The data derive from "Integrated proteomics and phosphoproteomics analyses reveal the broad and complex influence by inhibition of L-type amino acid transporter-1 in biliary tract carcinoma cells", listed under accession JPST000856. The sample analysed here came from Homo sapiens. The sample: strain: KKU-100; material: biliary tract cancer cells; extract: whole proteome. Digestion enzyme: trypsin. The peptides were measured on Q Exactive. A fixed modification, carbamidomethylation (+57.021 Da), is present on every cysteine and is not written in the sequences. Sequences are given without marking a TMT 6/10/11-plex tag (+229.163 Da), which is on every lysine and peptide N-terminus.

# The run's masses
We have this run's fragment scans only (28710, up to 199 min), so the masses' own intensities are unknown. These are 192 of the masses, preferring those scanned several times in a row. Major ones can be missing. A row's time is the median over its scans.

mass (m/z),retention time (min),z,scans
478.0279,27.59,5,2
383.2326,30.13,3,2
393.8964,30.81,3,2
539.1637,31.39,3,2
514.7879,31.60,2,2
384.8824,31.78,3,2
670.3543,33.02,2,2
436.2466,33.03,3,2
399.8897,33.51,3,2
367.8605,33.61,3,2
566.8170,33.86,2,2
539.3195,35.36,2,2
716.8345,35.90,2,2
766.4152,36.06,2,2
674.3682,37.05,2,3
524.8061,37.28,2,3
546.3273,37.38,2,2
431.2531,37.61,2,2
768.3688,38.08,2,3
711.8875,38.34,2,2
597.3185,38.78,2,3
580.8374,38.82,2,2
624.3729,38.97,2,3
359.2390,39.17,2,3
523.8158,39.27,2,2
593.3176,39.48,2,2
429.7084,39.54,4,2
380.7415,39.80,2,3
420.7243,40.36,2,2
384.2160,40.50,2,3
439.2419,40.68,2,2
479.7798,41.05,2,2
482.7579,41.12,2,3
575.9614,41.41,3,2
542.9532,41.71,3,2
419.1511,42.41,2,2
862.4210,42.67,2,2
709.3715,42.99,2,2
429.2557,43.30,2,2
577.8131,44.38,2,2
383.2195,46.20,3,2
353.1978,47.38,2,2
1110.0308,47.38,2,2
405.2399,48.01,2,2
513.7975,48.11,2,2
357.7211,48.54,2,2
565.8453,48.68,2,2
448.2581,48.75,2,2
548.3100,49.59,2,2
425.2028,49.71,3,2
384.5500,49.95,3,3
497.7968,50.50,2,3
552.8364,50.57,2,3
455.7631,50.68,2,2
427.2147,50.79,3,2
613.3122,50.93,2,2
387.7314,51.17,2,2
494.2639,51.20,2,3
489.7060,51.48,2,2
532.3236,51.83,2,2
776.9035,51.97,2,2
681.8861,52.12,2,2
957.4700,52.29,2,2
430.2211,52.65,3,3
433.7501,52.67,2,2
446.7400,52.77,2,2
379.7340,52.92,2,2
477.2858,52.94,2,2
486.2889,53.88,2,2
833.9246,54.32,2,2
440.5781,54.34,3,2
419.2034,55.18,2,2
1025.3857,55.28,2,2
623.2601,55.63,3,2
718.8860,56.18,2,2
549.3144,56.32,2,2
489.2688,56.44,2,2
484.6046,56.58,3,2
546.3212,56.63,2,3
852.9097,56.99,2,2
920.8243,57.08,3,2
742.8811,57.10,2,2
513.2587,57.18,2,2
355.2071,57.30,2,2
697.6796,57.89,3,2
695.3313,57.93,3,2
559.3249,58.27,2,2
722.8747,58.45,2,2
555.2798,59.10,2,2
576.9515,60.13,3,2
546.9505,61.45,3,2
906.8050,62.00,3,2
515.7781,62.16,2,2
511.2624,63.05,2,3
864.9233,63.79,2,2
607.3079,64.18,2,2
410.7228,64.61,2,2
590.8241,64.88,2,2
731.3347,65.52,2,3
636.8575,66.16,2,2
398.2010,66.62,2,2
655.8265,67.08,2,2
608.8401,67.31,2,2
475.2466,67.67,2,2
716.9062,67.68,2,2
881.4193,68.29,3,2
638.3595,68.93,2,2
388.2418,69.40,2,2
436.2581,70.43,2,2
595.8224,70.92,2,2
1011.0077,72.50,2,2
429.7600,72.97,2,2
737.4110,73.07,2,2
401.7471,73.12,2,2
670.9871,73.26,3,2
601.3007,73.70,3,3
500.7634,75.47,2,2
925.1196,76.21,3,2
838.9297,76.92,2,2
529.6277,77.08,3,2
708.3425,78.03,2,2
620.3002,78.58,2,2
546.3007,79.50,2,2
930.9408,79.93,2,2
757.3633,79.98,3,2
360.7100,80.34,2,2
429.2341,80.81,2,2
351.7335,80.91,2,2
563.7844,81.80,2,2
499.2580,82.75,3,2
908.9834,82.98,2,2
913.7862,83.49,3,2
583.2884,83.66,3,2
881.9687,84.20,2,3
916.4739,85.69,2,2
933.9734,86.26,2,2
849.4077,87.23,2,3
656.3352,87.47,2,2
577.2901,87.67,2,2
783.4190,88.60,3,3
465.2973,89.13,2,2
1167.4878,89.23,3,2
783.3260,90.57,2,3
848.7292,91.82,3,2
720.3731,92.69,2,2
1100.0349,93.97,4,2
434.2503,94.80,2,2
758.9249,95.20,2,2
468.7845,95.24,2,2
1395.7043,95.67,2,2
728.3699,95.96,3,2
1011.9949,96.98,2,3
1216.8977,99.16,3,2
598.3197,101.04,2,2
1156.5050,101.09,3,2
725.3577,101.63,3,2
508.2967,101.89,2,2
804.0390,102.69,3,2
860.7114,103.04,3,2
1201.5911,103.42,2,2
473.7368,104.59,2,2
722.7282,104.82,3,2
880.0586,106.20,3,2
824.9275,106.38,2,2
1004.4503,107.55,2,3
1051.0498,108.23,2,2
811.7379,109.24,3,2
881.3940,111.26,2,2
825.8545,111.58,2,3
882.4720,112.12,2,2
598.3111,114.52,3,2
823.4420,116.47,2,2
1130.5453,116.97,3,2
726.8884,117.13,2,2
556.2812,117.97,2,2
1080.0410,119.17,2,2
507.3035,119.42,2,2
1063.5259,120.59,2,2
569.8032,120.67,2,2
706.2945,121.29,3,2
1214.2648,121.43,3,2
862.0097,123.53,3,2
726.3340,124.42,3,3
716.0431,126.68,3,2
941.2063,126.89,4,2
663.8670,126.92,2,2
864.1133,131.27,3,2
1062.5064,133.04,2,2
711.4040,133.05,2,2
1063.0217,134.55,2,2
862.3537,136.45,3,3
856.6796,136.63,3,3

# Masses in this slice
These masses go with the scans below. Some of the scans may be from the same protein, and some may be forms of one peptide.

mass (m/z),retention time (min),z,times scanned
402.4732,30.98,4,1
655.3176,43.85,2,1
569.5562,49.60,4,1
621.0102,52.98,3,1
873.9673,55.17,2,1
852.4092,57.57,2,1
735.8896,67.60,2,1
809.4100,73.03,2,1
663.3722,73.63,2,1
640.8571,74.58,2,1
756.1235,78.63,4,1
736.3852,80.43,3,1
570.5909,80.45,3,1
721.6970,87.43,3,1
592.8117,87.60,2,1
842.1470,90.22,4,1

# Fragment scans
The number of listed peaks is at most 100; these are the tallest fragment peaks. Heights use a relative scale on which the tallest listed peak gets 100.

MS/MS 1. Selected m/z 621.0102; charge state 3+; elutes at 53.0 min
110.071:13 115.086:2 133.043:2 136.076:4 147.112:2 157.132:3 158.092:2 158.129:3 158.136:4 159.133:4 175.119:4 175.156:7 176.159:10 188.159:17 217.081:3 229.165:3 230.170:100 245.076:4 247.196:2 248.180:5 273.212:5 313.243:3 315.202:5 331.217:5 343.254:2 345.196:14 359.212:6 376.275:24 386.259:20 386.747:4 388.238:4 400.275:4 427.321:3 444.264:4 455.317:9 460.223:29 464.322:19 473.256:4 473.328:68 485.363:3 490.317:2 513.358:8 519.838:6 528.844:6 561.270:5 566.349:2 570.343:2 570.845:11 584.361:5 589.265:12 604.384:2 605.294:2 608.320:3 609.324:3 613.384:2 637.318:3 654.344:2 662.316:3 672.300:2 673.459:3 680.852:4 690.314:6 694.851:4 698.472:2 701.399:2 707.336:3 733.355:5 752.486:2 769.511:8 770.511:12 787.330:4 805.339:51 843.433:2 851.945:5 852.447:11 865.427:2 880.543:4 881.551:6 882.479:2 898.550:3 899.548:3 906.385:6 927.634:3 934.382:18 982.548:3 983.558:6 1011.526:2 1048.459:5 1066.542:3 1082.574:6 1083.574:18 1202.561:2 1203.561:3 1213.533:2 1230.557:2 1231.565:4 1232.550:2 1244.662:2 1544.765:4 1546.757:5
Best match: DDETDEPKPK, near certain, 99%
Source protein: Cell division cycle and apoptosis regulator protein 1 (CCAR1, Q8IX12)
Fragment annotation: 376.275 (y1); 473.328 (y2); 927.634 (y4); 464.322 (y4²⁺); 528.844 (y5²⁺); 701.399 (y8²⁺); 345.196 (b1); 460.223 (b2); 589.265 (b3); 690.314 (b4); 805.339 (b5); 934.382 (b6); 694.851 (b8²⁺); 455.317 (y2-H2O); 519.838 (y5-H2O²⁺); 672.300 (b4-H2O); 787.330 (b5-H2O); 561.270 (a3); 662.316 (a4); 906.385 (a6); 566.349 (int EPK-H2O); 584.361 (int EPK); 230.170 (tag ion)

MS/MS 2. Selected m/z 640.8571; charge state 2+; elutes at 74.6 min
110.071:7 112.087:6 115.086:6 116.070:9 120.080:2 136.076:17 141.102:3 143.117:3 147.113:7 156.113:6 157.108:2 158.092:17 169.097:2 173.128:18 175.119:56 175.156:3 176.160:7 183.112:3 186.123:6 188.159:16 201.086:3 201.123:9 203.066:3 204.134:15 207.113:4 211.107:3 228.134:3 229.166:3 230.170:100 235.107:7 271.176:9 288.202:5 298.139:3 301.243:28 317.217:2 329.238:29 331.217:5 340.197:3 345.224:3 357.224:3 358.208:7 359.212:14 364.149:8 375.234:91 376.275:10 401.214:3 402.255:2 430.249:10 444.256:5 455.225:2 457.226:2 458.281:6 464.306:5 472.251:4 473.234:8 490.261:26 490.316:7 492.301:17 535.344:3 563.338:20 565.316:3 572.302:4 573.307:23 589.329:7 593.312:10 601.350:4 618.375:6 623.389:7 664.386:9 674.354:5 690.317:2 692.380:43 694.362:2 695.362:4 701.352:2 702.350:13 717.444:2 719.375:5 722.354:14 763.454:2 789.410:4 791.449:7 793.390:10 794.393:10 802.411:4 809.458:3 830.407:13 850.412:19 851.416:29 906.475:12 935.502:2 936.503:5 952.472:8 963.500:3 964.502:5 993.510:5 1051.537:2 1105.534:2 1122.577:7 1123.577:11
Best match: VYAEVN(+0.98)SLR, near certain, 99%
Source protein: Casein kinase II subunit alpha' (CSNK2A2, P19784)
Fragment annotation: 175.119 (y1); 288.202 (y2); 375.234 (y3); 490.261 (y4); 589.329 (y5); 789.410 (y7); 952.472 (y8); 329.238 (b1); 492.301 (b2); 563.338 (b3); 692.380 (b4); 791.449 (b5); 906.475 (b6); 993.510 (b7); 157.108 (y1-H2O); 158.092 (y1-NH3); 271.176 (y2-NH3); 357.224 (y3-H2O); 358.208 (y3-NH3); 472.251 (y4-H2O); 473.234 (y4-NH3); 572.302 (y5-NH3); 701.352 (y6-NH3); 301.243 (a1); 464.306 (a2); 535.344 (a3); 664.386 (a4); 763.454 (a5); 173.128 (int SL-CO); 183.112 (int SL-H2O); 201.086 (int AE); 201.123 (int SL); 203.066 (int N(+0.98)S); 207.113 (int YA-CO); 235.107 (int YA); 364.149 (int YAE); 112.087 (imm(R-NH3)); 136.076 (imm(Y)); 230.170 (tag ion)

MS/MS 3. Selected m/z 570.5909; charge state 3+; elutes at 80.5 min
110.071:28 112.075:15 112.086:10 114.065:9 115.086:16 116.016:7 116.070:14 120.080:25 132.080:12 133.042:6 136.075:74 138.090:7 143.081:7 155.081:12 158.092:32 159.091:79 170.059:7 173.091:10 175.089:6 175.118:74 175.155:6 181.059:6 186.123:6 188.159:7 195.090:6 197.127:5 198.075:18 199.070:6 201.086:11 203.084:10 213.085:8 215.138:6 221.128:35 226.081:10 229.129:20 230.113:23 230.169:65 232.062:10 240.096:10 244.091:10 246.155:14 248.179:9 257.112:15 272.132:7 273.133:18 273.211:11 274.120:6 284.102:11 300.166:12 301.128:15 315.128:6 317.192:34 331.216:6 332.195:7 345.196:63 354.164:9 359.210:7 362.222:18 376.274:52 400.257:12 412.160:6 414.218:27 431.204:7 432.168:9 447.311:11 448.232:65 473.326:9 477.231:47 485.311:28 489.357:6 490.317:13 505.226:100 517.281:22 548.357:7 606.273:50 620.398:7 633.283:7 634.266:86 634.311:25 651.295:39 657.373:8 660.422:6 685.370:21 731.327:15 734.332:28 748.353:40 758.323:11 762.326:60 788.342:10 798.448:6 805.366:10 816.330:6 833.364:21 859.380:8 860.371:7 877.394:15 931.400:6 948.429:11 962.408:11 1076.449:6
Best match: DCEQAENWMAAR, near certain, 99%
Source protein: Spectrin alpha chain, non-erythrocytic 1 (SPTAN1, Q13813)
Fragment annotation: 175.118 (y1); 246.155 (y2); 317.192 (y3); 448.232 (y4); 634.311 (y5); 748.353 (y6); 877.394 (y7); 948.429 (y8); 345.196 (b1); 505.226 (b2); 634.266 (b3); 762.326 (b4); 833.364 (b5); 962.408 (b6); 1076.449 (b7); 158.092 (y1-NH3); 229.129 (y2-NH3); 300.166 (y3-NH3); 431.204 (y4-NH3); 731.327 (y6-NH3); 859.380 (y7-H2O); 860.371 (y7-NH3); 931.400 (y8-NH3); 816.330 (b5-NH3); 477.231 (a2); 606.273 (a3); 734.332 (a4); 805.366 (a5); 115.086 (int AA-CO); 143.081 (int AA); 173.091 (int AE-CO); 175.089 (int MA-CO); 201.086 (int AE); 203.084 (int MA); 226.081 (int EN-H2O); 244.091 (int EN); 273.133 (int NW-CO); 274.120 (int MAA); 301.128 (int NW); 315.128 (int AEN); 432.168 (int NWM); 112.086 (imm(R-NH3)); 133.042 (imm(C(cam))); 159.091 (imm(W)); 230.169 (tag ion)

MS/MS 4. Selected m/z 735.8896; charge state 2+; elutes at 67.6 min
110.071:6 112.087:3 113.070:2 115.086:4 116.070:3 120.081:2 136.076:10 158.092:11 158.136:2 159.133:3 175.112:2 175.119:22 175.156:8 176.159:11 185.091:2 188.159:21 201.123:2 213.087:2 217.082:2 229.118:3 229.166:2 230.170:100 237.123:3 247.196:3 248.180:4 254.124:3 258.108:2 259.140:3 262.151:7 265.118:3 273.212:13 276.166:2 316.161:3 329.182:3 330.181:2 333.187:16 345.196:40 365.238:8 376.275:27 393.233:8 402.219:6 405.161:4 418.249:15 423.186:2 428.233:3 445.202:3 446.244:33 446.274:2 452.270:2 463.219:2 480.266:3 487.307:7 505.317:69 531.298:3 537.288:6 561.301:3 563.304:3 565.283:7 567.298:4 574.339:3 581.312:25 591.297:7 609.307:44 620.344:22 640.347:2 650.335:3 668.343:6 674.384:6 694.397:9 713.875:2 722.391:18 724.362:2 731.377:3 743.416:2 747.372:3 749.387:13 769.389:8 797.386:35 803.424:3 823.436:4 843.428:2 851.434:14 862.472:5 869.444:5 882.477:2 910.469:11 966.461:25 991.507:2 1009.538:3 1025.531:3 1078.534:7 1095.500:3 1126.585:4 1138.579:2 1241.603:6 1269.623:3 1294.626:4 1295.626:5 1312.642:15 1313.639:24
Best match: YSSTEIVEGTR, very likely, 90%
Source protein: Inositol polyphosphate 4-phosphatase type II (INPP4B, O15327)
Fragment annotation: 175.119 (y1); 276.166 (y2); 333.187 (y3); 561.301 (y5); 674.384 (y6); 803.424 (y7); 402.219 (y7²⁺); 991.507 (y9); 1078.534 (y10); 393.233 (b1); 480.266 (b2); 567.298 (b3); 668.343 (b4); 797.386 (b5); 910.469 (b6); 1009.538 (b7); 1138.579 (b8); 158.092 (y1-NH3); 259.140 (y2-NH3); 316.161 (y3-NH3); 445.202 (y4-NH3); 329.182 (y6-NH3²⁺); 650.335 (b4-H2O); 365.238 (a1); 452.270 (a2); 640.347 (a4); 769.389 (a5); 882.477 (a6); 405.161 (int SSTE); 112.087 (imm(R-NH3)); 136.076 (imm(Y)); 230.170 (tag ion)

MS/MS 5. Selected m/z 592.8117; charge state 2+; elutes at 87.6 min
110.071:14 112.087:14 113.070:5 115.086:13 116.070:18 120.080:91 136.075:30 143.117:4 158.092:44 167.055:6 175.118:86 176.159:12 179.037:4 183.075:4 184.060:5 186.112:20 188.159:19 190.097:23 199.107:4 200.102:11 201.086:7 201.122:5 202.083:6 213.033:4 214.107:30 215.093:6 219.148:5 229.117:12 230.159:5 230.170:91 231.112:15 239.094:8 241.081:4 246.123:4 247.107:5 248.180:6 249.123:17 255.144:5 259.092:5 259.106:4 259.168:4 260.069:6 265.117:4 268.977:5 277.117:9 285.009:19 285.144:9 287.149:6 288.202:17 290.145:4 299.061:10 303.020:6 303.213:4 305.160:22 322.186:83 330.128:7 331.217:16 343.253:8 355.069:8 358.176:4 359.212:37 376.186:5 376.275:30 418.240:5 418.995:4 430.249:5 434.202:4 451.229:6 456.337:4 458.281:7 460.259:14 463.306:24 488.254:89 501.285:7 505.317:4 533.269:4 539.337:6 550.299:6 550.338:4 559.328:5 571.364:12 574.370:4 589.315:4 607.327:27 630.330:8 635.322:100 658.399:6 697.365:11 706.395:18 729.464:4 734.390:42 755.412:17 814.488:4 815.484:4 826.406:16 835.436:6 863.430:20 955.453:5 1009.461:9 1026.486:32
Best match: EQ(+0.98)FVEFR, near certain, 99%
Source protein: Calumenin (CALU, O43852)
Fragment annotation: 175.118 (y1); 322.186 (y2); 451.229 (y3); 550.299 (y4); 697.365 (y5); 826.406 (y6); 359.212 (b1); 488.254 (b2); 635.322 (b3); 734.390 (b4); 863.430 (b5); 158.092 (y1-NH3); 305.160 (y2-NH3); 434.202 (y3-NH3); 533.269 (y4-NH3); 331.217 (a1); 460.259 (a2); 607.327 (a3); 706.395 (a4); 835.436 (a5); 201.122 (int VE-CO); 229.117 (int VE); 249.123 (int Q(+0.98)F-CO); 277.117 (int Q(+0.98)F); 376.186 (int Q(+0.98)FV); 112.087 (imm(R-NH3)); 120.080 (imm(F)); 230.170 (tag ion)

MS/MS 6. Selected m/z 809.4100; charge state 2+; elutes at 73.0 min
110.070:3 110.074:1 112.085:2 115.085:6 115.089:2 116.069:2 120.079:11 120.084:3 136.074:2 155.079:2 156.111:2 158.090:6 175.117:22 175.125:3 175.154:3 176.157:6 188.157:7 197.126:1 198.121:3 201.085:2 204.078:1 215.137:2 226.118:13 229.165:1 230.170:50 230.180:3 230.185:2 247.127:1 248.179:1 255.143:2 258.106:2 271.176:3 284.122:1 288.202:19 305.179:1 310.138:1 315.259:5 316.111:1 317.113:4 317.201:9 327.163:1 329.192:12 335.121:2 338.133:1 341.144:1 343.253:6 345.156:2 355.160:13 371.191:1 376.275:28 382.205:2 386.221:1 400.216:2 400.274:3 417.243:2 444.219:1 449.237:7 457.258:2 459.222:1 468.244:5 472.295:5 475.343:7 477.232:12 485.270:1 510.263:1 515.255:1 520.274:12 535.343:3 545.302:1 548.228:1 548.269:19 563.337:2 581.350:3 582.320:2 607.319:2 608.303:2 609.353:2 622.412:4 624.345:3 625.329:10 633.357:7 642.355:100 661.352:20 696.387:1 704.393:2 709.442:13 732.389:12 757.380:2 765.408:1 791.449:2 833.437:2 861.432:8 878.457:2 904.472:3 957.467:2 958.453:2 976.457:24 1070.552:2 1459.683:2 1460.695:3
Best match: SCALAEDPQELR, near certain, 99%
Source protein: Cell division cycle and apoptosis regulator protein 1 (CCAR1, Q8IX12)
Fragment annotation: 175.117 (y1); 288.202 (y2); 417.243 (y3); 545.302 (y4); 642.355 (y5); 757.380 (y6); 957.467 (y8); 1070.552 (y9); 317.201 (b1); 477.232 (b2); 548.269 (b3); 661.352 (b4); 732.389 (b5); 861.432 (b6); 976.457 (b7); 158.090 (y1-NH3); 271.176 (y2-NH3); 400.216 (y3-NH3); 624.345 (y5-H2O); 625.329 (y5-NH3); 459.222 (b2-H2O); 958.453 (b7-H2O); 449.237 (a2); 520.274 (a3); 633.357 (a4); 704.393 (a5); 833.437 (a6); 198.121 (int PQ-CO); 201.085 (int AE); 226.118 (int PQ); 258.106 (int QE); 316.111 (int AED); 341.144 (int DPQ); 345.156 (int CAL); 355.160 (int PQE); 371.191 (int QEL); 468.244 (int PQEL); 112.085 (imm(R-NH3)); 230.170 (tag ion)

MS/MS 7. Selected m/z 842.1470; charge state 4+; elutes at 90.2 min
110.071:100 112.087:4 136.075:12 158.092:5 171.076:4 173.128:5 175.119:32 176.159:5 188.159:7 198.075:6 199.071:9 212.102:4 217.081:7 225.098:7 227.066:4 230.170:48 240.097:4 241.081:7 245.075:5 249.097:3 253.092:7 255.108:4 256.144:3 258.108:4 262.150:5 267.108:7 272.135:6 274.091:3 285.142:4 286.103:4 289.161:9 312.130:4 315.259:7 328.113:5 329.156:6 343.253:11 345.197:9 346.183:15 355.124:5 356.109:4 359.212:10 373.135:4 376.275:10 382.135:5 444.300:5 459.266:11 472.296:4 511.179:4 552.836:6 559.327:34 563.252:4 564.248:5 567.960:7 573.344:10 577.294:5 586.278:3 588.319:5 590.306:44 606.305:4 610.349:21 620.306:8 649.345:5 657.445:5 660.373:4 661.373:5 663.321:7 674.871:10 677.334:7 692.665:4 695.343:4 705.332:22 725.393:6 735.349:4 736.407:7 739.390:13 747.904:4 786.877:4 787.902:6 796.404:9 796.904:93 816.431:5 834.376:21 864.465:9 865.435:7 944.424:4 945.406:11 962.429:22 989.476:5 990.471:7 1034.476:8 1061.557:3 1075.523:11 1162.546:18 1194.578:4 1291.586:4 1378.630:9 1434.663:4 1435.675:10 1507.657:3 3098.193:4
Best match: LTDTSKDEEN(+0.98)HEESESLQEDMLGNR, near certain, 99%
Source protein: Cell division cycle and apoptosis regulator protein 1 (CCAR1, Q8IX12)
Fragment annotation: 175.119 (y1); 289.161 (y2); 346.183 (y3); 459.266 (y4); 590.306 (y5); 705.332 (y6); 834.376 (y7); 962.429 (y8); 1075.523 (y9); 1162.546 (y10); 1291.586 (y11); 1378.630 (y12); 1507.657 (y13); 343.253 (b1); 444.300 (b2); 559.327 (b3); 660.373 (b4); 552.836 (b6²⁺); 610.349 (b7²⁺); 674.871 (b8²⁺); 739.390 (b9²⁺); 796.904 (b10²⁺); 865.435 (b11²⁺); 577.294 (b11³⁺); 620.306 (b12³⁺); 663.321 (b13³⁺); 735.349 (b15³⁺); 158.092 (y1-NH3); 272.135 (y2-NH3); 329.156 (y3-NH3); 944.424 (y8-H2O); 945.406 (y8-NH3); 787.902 (b10-H2O²⁺); 315.259 (a1); 199.071 (int TD-H2O); 217.081 (int TD); 225.098 (int N(+0.98)H-CO); 227.066 (int DE-H2O); 240.097 (int QE-H2O); 245.075 (int DE); 249.097 (int HE-H2O); 253.092 (int N(+0.98)H); 258.108 (int QE); 267.108 (int HE); 355.124 (int QED-H2O); 373.135 (int QED); 382.135 (int EN(+0.98)H); 511.179 (int EEN(+0.98)H); 661.373 (int DTSK); 110.071 (imm(H)); 112.087 (imm(R-NH3)); 230.170 (tag ion)

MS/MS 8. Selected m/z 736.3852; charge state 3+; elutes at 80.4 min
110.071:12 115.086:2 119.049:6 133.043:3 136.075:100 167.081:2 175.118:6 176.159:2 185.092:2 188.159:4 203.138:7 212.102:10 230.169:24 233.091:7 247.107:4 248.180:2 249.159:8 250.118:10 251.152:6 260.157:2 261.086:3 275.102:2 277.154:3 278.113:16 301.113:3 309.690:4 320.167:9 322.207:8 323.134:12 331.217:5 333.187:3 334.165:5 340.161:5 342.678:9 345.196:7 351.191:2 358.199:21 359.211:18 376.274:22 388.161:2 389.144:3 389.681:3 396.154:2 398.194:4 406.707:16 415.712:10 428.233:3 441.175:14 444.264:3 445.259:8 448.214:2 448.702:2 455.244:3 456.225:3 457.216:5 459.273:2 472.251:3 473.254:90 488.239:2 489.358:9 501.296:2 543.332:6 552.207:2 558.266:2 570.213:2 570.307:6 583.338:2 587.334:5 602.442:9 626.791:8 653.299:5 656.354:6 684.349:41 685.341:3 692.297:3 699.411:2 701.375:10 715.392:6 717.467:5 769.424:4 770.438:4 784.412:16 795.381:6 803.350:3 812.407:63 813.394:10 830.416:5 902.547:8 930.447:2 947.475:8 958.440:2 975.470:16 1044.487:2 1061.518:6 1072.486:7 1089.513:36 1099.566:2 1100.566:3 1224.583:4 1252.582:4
Best match: DRVN(+0.98)DVCTN(+0.98)GQDLIK, near certain, 98%
Source protein: Spectrin alpha chain, non-erythrocytic 1 (SPTAN1, Q13813)
Fragment annotation: 376.274 (y1); 489.358 (y2); 602.442 (y3); 717.467 (y4); 902.547 (y6); 345.196 (b1); 501.296 (b2); 251.152 (b2²⁺); 715.392 (b4); 358.199 (b4²⁺); 830.416 (b5); 415.712 (b5²⁺); 1089.513 (b7); 653.299 (b9²⁺); 803.350 (b12²⁺); 795.381 (y12-H2O²⁺); 583.338 (b3-NH3); 812.407 (b5-H2O); 813.394 (b5-NH3); 406.707 (b5-H2O²⁺); 1072.486 (b7-NH3); 1061.518 (a7); 301.113 (int N(+0.98)GQ); 133.043 (imm(C(cam))); 230.169 (tag ion)

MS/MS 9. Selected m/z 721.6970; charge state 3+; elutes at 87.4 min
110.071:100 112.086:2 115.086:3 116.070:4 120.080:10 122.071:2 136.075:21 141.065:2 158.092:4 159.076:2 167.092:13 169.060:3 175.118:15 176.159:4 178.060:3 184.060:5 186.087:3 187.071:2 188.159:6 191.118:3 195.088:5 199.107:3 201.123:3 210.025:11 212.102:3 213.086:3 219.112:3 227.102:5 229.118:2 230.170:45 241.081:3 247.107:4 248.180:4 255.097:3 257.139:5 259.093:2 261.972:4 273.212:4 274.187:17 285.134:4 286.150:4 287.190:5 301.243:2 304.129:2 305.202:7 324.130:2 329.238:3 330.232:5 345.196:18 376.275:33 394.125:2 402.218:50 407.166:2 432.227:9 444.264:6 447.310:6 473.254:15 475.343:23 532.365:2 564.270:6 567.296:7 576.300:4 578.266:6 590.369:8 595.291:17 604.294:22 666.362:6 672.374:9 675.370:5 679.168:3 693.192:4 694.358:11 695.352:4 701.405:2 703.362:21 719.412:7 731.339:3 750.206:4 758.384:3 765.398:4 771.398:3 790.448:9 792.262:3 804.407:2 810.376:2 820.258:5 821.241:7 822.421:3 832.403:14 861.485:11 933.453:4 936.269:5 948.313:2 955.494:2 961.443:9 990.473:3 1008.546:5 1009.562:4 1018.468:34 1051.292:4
Best match: GN(+0.98)AMVEEGHFAAEDVK, near certain, 99%
Source protein: Spectrin alpha chain, non-erythrocytic 1 (SPTAN1, Q13813)
Fragment annotation: 376.275 (y1); 475.343 (y2); 590.369 (y3); 719.412 (y4); 790.448 (y5); 861.485 (y6); 1008.546 (y7); 287.190 (b1); 402.218 (b2); 473.254 (b3); 604.294 (b4); 703.362 (b5); 832.403 (b6); 961.443 (b7); 1018.468 (b8); 578.266 (b9²⁺); 701.405 (y4-H2O); 771.398 (y12-H2O²⁺); 576.300 (a4); 675.370 (a5); 804.407 (a6); 933.453 (a7); 990.473 (a8); 159.076 (int N(+0.98)A-CO); 167.092 (int GH-CO); 187.071 (int N(+0.98)A); 191.118 (int FA-CO); 195.088 (int GH); 201.123 (int VE-CO); 219.112 (int FA); 229.118 (int VE); 241.081 (int EE-H2O); 257.139 (int HF-CO); 259.093 (int EE); 285.134 (int HF); 324.130 (int EGH); 110.071 (imm(H)); 120.080 (imm(F)); 230.170 (tag ion)

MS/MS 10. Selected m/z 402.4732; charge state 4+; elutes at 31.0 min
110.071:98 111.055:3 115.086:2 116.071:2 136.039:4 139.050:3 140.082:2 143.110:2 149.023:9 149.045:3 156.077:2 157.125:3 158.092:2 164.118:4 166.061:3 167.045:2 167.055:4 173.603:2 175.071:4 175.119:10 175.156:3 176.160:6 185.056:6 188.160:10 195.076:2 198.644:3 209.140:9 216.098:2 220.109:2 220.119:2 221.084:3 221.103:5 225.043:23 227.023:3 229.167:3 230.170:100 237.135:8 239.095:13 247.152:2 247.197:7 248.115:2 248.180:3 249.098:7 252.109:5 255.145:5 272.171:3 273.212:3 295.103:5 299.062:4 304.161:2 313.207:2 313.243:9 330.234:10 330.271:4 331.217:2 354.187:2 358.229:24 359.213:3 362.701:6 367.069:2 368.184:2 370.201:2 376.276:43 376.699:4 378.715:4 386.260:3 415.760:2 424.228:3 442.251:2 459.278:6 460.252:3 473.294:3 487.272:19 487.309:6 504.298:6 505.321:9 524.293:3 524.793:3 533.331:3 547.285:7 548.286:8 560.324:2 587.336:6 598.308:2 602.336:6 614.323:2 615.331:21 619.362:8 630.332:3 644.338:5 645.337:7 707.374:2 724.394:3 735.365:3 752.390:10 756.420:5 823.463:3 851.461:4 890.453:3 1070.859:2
Best match: QEQHVHNEK, near certain, 99%
Source protein: cAMP-dependent protein kinase catalytic subunit PRKX (PRKX, P51817) (or a close relative)
Fragment annotation: 376.276 (y1); 505.321 (y2); 619.362 (y3); 756.420 (y4); 378.715 (y4²⁺); 358.229 (b1); 487.272 (b2); 615.331 (b3); 752.390 (b4); 376.699 (b4²⁺); 851.461 (b5); 487.309 (y2-H2O); 602.336 (y3-NH3); 370.201 (y4-NH3²⁺); 598.308 (b3-NH3); 735.365 (b4-NH3); 330.234 (a1); 459.278 (a2); 587.336 (a3); 724.394 (a4); 823.463 (a5); 209.140 (int HV-CO); 237.135 (int HV); 252.109 (int HN); 110.071 (imm(H)); 230.170 (tag ion)

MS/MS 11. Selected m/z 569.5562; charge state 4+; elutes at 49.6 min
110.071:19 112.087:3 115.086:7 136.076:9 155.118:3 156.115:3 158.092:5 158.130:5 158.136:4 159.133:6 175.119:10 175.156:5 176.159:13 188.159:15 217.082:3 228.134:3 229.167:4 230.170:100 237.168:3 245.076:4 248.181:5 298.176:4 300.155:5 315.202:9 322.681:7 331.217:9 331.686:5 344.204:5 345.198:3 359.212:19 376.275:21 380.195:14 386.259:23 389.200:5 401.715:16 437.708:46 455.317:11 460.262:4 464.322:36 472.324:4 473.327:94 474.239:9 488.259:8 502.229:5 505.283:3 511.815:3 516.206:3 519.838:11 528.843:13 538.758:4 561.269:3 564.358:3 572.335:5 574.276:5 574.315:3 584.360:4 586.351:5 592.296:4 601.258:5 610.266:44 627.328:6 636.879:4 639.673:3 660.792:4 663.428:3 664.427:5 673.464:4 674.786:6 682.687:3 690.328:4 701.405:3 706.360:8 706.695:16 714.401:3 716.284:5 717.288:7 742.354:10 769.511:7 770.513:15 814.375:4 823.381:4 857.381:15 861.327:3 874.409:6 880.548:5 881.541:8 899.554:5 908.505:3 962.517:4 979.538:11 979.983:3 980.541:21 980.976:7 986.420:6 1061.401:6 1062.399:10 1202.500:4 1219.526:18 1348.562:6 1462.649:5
Against scan 1, the neutral mass is about 414.19 Da heavier. The peaks in common include that scan's y1, y2, y4²⁺, y5²⁺ and y8²⁺. Moved by the same mass: that scan's b2 to 874.409 (b5 here), b5 to 1219.526 (b8 here), b6 to 1348.562 (b9 here).
Best match: EERDDETDEPKPK, near certain, 99%
Source protein: Cell division cycle and apoptosis regulator protein 1 (CCAR1, Q8IX12)
Fragment annotation: 376.275 (y1); 473.327 (y2); 237.168 (y2²⁺); 464.322 (y4²⁺); 528.843 (y5²⁺); 586.351 (y6²⁺); 636.879 (y7²⁺); 701.405 (y8²⁺); 639.673 (y12³⁺); 359.212 (b1); 488.259 (b2); 322.681 (b3²⁺); 380.195 (b4²⁺); 874.409 (b5); 437.708 (b5²⁺); 502.229 (b6²⁺); 1219.526 (b8); 610.266 (b8²⁺); 1348.562 (b9); 674.786 (b9²⁺); 455.317 (y2-H2O); 519.838 (y5-H2O²⁺); 627.328 (b3-NH3); 742.354 (b4-NH3); 857.381 (b5-NH3); 986.420 (b6-NH3); 1202.500 (b8-NH3); 601.258 (b8-H2O²⁺); 331.217 (a1); 460.262 (a2); 217.082 (int TD); 245.076 (int DE); 516.206 (int ERDD); 584.360 (int EPK); 112.087 (imm(R-NH3)); 230.170 (tag ion)

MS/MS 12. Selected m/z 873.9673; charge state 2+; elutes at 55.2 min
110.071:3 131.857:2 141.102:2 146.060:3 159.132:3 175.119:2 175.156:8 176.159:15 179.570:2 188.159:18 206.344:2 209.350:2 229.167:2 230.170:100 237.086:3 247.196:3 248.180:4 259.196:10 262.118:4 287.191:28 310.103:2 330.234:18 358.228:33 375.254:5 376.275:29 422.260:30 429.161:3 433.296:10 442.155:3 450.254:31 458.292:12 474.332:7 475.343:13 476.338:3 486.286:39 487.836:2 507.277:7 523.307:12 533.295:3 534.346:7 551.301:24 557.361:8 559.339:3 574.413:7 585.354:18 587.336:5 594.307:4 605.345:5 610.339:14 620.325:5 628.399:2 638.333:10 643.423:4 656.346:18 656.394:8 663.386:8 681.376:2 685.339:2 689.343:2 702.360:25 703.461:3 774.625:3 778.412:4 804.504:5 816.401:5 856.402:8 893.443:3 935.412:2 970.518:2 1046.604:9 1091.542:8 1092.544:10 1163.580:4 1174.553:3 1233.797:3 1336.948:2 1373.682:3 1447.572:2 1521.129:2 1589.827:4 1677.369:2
Best match: QQVAPTDDETGK, near certain, 99%
Source protein: Spectrin alpha chain, non-erythrocytic 1 (SPTAN1, Q13813)
Fragment annotation: 376.275 (y1); 433.296 (y2); 534.346 (y3); 663.386 (y4); 778.412 (y5); 893.443 (y6); 1091.542 (y8); 358.228 (b1); 486.286 (b2); 585.354 (b3); 656.394 (b4); 330.234 (a1); 458.292 (a2); 557.361 (a3); 628.399 (a4); 429.161 (int PTDD); 230.170 (tag ion); 1092.544 (y8+i)

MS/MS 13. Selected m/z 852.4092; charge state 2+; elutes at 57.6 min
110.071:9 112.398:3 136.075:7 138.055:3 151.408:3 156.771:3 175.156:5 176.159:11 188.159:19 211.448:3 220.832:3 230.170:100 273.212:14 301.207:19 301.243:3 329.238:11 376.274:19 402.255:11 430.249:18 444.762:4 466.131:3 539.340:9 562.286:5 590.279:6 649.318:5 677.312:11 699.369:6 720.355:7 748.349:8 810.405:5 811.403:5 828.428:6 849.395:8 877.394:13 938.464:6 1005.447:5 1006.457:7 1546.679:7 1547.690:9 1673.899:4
Best match: AECSAEQCYK, near certain, 99%
Source protein: NADP-dependent malic enzyme (ME1, P48163)
Fragment annotation: 376.274 (y1); 539.340 (y2); 699.369 (y3); 301.207 (b1); 430.249 (b2); 590.279 (b3); 677.312 (b4); 748.349 (b5); 877.394 (b6); 1005.447 (b7); 810.405 (y4-NH3); 938.464 (y5-H2O); 273.212 (a1); 402.255 (a2); 562.286 (a3); 649.318 (a4); 720.355 (a5); 849.395 (a6); 136.075 (imm(Y)); 230.170 (tag ion); 811.403 (y4-NH3+i)

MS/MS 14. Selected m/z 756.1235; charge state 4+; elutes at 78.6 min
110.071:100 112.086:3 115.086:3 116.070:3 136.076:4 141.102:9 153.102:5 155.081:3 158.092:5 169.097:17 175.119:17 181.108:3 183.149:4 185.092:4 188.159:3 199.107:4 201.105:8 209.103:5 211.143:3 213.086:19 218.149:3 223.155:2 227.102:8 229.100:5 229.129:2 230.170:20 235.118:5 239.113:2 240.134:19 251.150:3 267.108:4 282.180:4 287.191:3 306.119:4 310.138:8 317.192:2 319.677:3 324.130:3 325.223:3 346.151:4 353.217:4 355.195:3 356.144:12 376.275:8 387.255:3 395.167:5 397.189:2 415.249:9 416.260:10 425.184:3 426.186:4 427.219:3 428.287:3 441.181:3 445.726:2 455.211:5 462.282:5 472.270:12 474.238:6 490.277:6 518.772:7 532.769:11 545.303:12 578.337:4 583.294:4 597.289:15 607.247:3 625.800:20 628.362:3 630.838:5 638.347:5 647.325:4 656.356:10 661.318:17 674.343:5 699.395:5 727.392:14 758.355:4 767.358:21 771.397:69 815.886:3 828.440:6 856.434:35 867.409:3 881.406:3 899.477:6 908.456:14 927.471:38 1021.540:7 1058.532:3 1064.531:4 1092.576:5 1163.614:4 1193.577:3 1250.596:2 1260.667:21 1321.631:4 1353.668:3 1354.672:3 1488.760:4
Best match: GQGPSAEAHEGAPDPMPAALHPEEVAAR, near certain, 99%
Source protein: Ribonucleoprotein PTB-binding 2 (RAVER2, Q9HCJ3)
Fragment annotation: 175.119 (y1); 317.192 (y3); 416.260 (y4); 545.303 (y5); 674.343 (y6); 771.397 (y7); 908.456 (y8); 1021.540 (y9); 1092.576 (y10); 1163.614 (y11); 1260.667 (y12); 630.838 (y12²⁺); 1488.760 (y14); 287.191 (b1); 415.249 (b2); 472.270 (b3); 656.356 (b5); 727.392 (b6); 856.434 (b7); 927.471 (b8); 1064.531 (b9); 532.769 (b9²⁺); 1193.577 (b10); 597.289 (b10²⁺); 1250.596 (b11); 625.800 (b11²⁺); 1321.631 (b12); 661.318 (b12²⁺); 767.358 (b14²⁺); 815.886 (b15²⁺); 881.406 (b16²⁺); 158.092 (y1-NH3); 229.129 (y2-NH3); 445.726 (y8-H2O²⁺); 638.347 (b5-H2O); 758.355 (b14-H2O²⁺); 387.255 (a2); 628.362 (a5); 699.395 (a6); 828.440 (a7); 899.477 (a8); 141.102 (int AP-CO); 155.081 (int GP); 169.097 (int AP); 181.108 (int AH-CO); 185.092 (int PS); 199.107 (int PE-CO); 201.105 (int PM-CO); 209.103 (int AH); 213.086 (int PD); 223.155 (int LH-CO); 227.102 (int PE); 229.100 (int PM); 235.118 (int HP); 239.113 (int HE-CO); 240.134 (int PAA); 251.150 (int LH); 267.108 (int HE); 306.119 (int HEG-H2O); 310.138 (int PDP); 324.130 (int HEG); 353.217 (int PAAL); 356.144 (int PEE); 395.167 (int AHEG); 397.189 (int PMPA); 441.181 (int PDPM); 455.211 (int PEEV); 490.277 (int PAALH); 110.071 (imm(H)); 112.086 (imm(R-NH3)); 230.170 (tag ion)

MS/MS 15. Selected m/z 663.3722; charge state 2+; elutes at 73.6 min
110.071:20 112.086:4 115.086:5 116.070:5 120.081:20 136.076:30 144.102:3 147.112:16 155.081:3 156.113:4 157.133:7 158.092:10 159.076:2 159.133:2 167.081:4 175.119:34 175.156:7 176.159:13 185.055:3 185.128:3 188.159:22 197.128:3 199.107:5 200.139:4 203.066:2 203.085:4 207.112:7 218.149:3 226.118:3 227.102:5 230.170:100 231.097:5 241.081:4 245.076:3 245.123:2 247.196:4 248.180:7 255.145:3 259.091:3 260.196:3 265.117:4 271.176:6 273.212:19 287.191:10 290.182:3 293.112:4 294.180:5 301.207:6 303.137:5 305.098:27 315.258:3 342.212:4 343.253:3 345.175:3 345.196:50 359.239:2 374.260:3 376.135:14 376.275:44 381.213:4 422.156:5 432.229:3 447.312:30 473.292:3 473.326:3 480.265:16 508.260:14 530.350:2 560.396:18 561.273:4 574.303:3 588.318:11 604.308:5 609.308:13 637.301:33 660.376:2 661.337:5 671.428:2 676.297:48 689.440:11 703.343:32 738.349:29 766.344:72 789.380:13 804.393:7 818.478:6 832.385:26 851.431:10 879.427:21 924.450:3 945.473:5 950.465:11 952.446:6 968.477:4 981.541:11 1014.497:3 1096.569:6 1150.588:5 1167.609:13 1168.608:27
Best match: N(+0.98)YEEIAK, near certain, 99%
Source protein: Transmembrane emp24 domain-containing protein 10 (TMED10, P49755)
Fragment annotation: 376.275 (y1); 447.312 (y2); 560.396 (y3); 689.440 (y4); 818.478 (y5); 981.541 (y6); 345.196 (b1); 508.260 (b2); 637.301 (b3); 766.344 (b4); 879.427 (b5); 950.465 (b6); 671.428 (y4-H2O); 480.265 (a2); 609.308 (a3); 738.349 (a4); 851.431 (a5); 422.156 (int YEE); 136.076 (imm(Y)); 230.170 (tag ion)

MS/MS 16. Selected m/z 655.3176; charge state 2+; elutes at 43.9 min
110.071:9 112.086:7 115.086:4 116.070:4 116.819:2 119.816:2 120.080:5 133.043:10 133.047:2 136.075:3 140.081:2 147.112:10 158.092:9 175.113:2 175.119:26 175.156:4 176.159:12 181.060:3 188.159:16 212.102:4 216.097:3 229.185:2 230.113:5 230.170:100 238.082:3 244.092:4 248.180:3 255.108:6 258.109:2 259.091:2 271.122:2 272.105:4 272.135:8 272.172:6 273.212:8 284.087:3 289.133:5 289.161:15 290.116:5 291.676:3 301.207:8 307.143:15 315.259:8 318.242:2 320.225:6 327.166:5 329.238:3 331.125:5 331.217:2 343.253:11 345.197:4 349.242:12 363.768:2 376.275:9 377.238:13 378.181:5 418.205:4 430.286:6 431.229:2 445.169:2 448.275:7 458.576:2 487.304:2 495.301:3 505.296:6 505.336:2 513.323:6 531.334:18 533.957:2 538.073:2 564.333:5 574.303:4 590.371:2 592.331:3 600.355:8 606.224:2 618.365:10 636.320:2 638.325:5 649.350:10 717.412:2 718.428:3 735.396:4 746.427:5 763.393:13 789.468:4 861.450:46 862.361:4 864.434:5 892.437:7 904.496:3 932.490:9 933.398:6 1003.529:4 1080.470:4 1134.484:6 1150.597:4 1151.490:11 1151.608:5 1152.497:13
Best match: FAGSGNEENR, near certain, 99%
Source protein: NHL repeat-containing protein 2 (NHLRC2, Q8NBF2)
Fragment annotation: 175.119 (y1); 289.161 (y2); 418.205 (y3); 862.361 (y8); 933.398 (y9); 377.238 (b1); 448.275 (b2); 505.296 (b3); 592.331 (b4); 649.350 (b5); 763.393 (b6); 892.437 (b7); 158.092 (y1-NH3); 272.135 (y2-NH3); 349.242 (a1); 564.333 (a4); 735.396 (a6); 864.434 (a7); 216.097 (int AGS); 112.086 (imm(R-NH3)); 120.080 (imm(F)); 230.170 (tag ion)

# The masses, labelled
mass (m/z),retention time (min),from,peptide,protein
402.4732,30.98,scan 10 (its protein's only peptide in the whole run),QEQHVHNEK,PRKX (or a close relative) (rests on one peptide)
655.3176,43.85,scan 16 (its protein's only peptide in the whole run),FAGSGNEENR,NHLRC2 (rests on one peptide)
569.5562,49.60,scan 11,EERDDETDEPKPK,CCAR1
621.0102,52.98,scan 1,DDETDEPKPK,CCAR1
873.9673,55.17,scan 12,QQVAPTDDETGK,SPTAN1
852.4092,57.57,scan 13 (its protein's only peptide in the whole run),AECSAEQCYK,ME1 (rests on one peptide)
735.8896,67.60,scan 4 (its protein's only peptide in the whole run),YSSTEIVEGTR,INPP4B (rests on one peptide)
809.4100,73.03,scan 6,SCALAEDPQELR,CCAR1
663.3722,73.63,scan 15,N(+0.98)YEEIAK,TMED10
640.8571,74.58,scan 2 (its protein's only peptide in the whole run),VYAEVN(+0.98)SLR,CSNK2A2 (rests on one peptide)
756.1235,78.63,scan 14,GQGPSAEAHEGAPDPMPAALHPEEVAAR,RAVER2
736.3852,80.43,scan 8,DRVN(+0.98)DVCTN(+0.98)GQDLIK,SPTAN1
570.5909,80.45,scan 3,DCEQAENWMAAR,SPTAN1
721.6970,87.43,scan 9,GN(+0.98)AMVEEGHFAAEDVK,SPTAN1
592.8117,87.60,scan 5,EQ(+0.98)FVEFR,CALU
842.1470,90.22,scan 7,LTDTSKDEEN(+0.98)HEESESLQEDMLGNR,CCAR1

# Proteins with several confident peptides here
- Scans 1, 6, 7 and 11: 4 peptides of Cell division cycle and apoptosis regulator protein 1 (CCAR1, Q8IX12). These scans cover residues 464-475, 816-828 and 979-1003 of its 1150 residues.
- Scans 3, 8, 9 and 12: 4 peptides of Spectrin alpha chain, non-erythrocytic 1 (SPTAN1, Q13813). These scans cover residues 847-862, 958-969, 1453-1464 and 1924-1938 of its 2472 residues.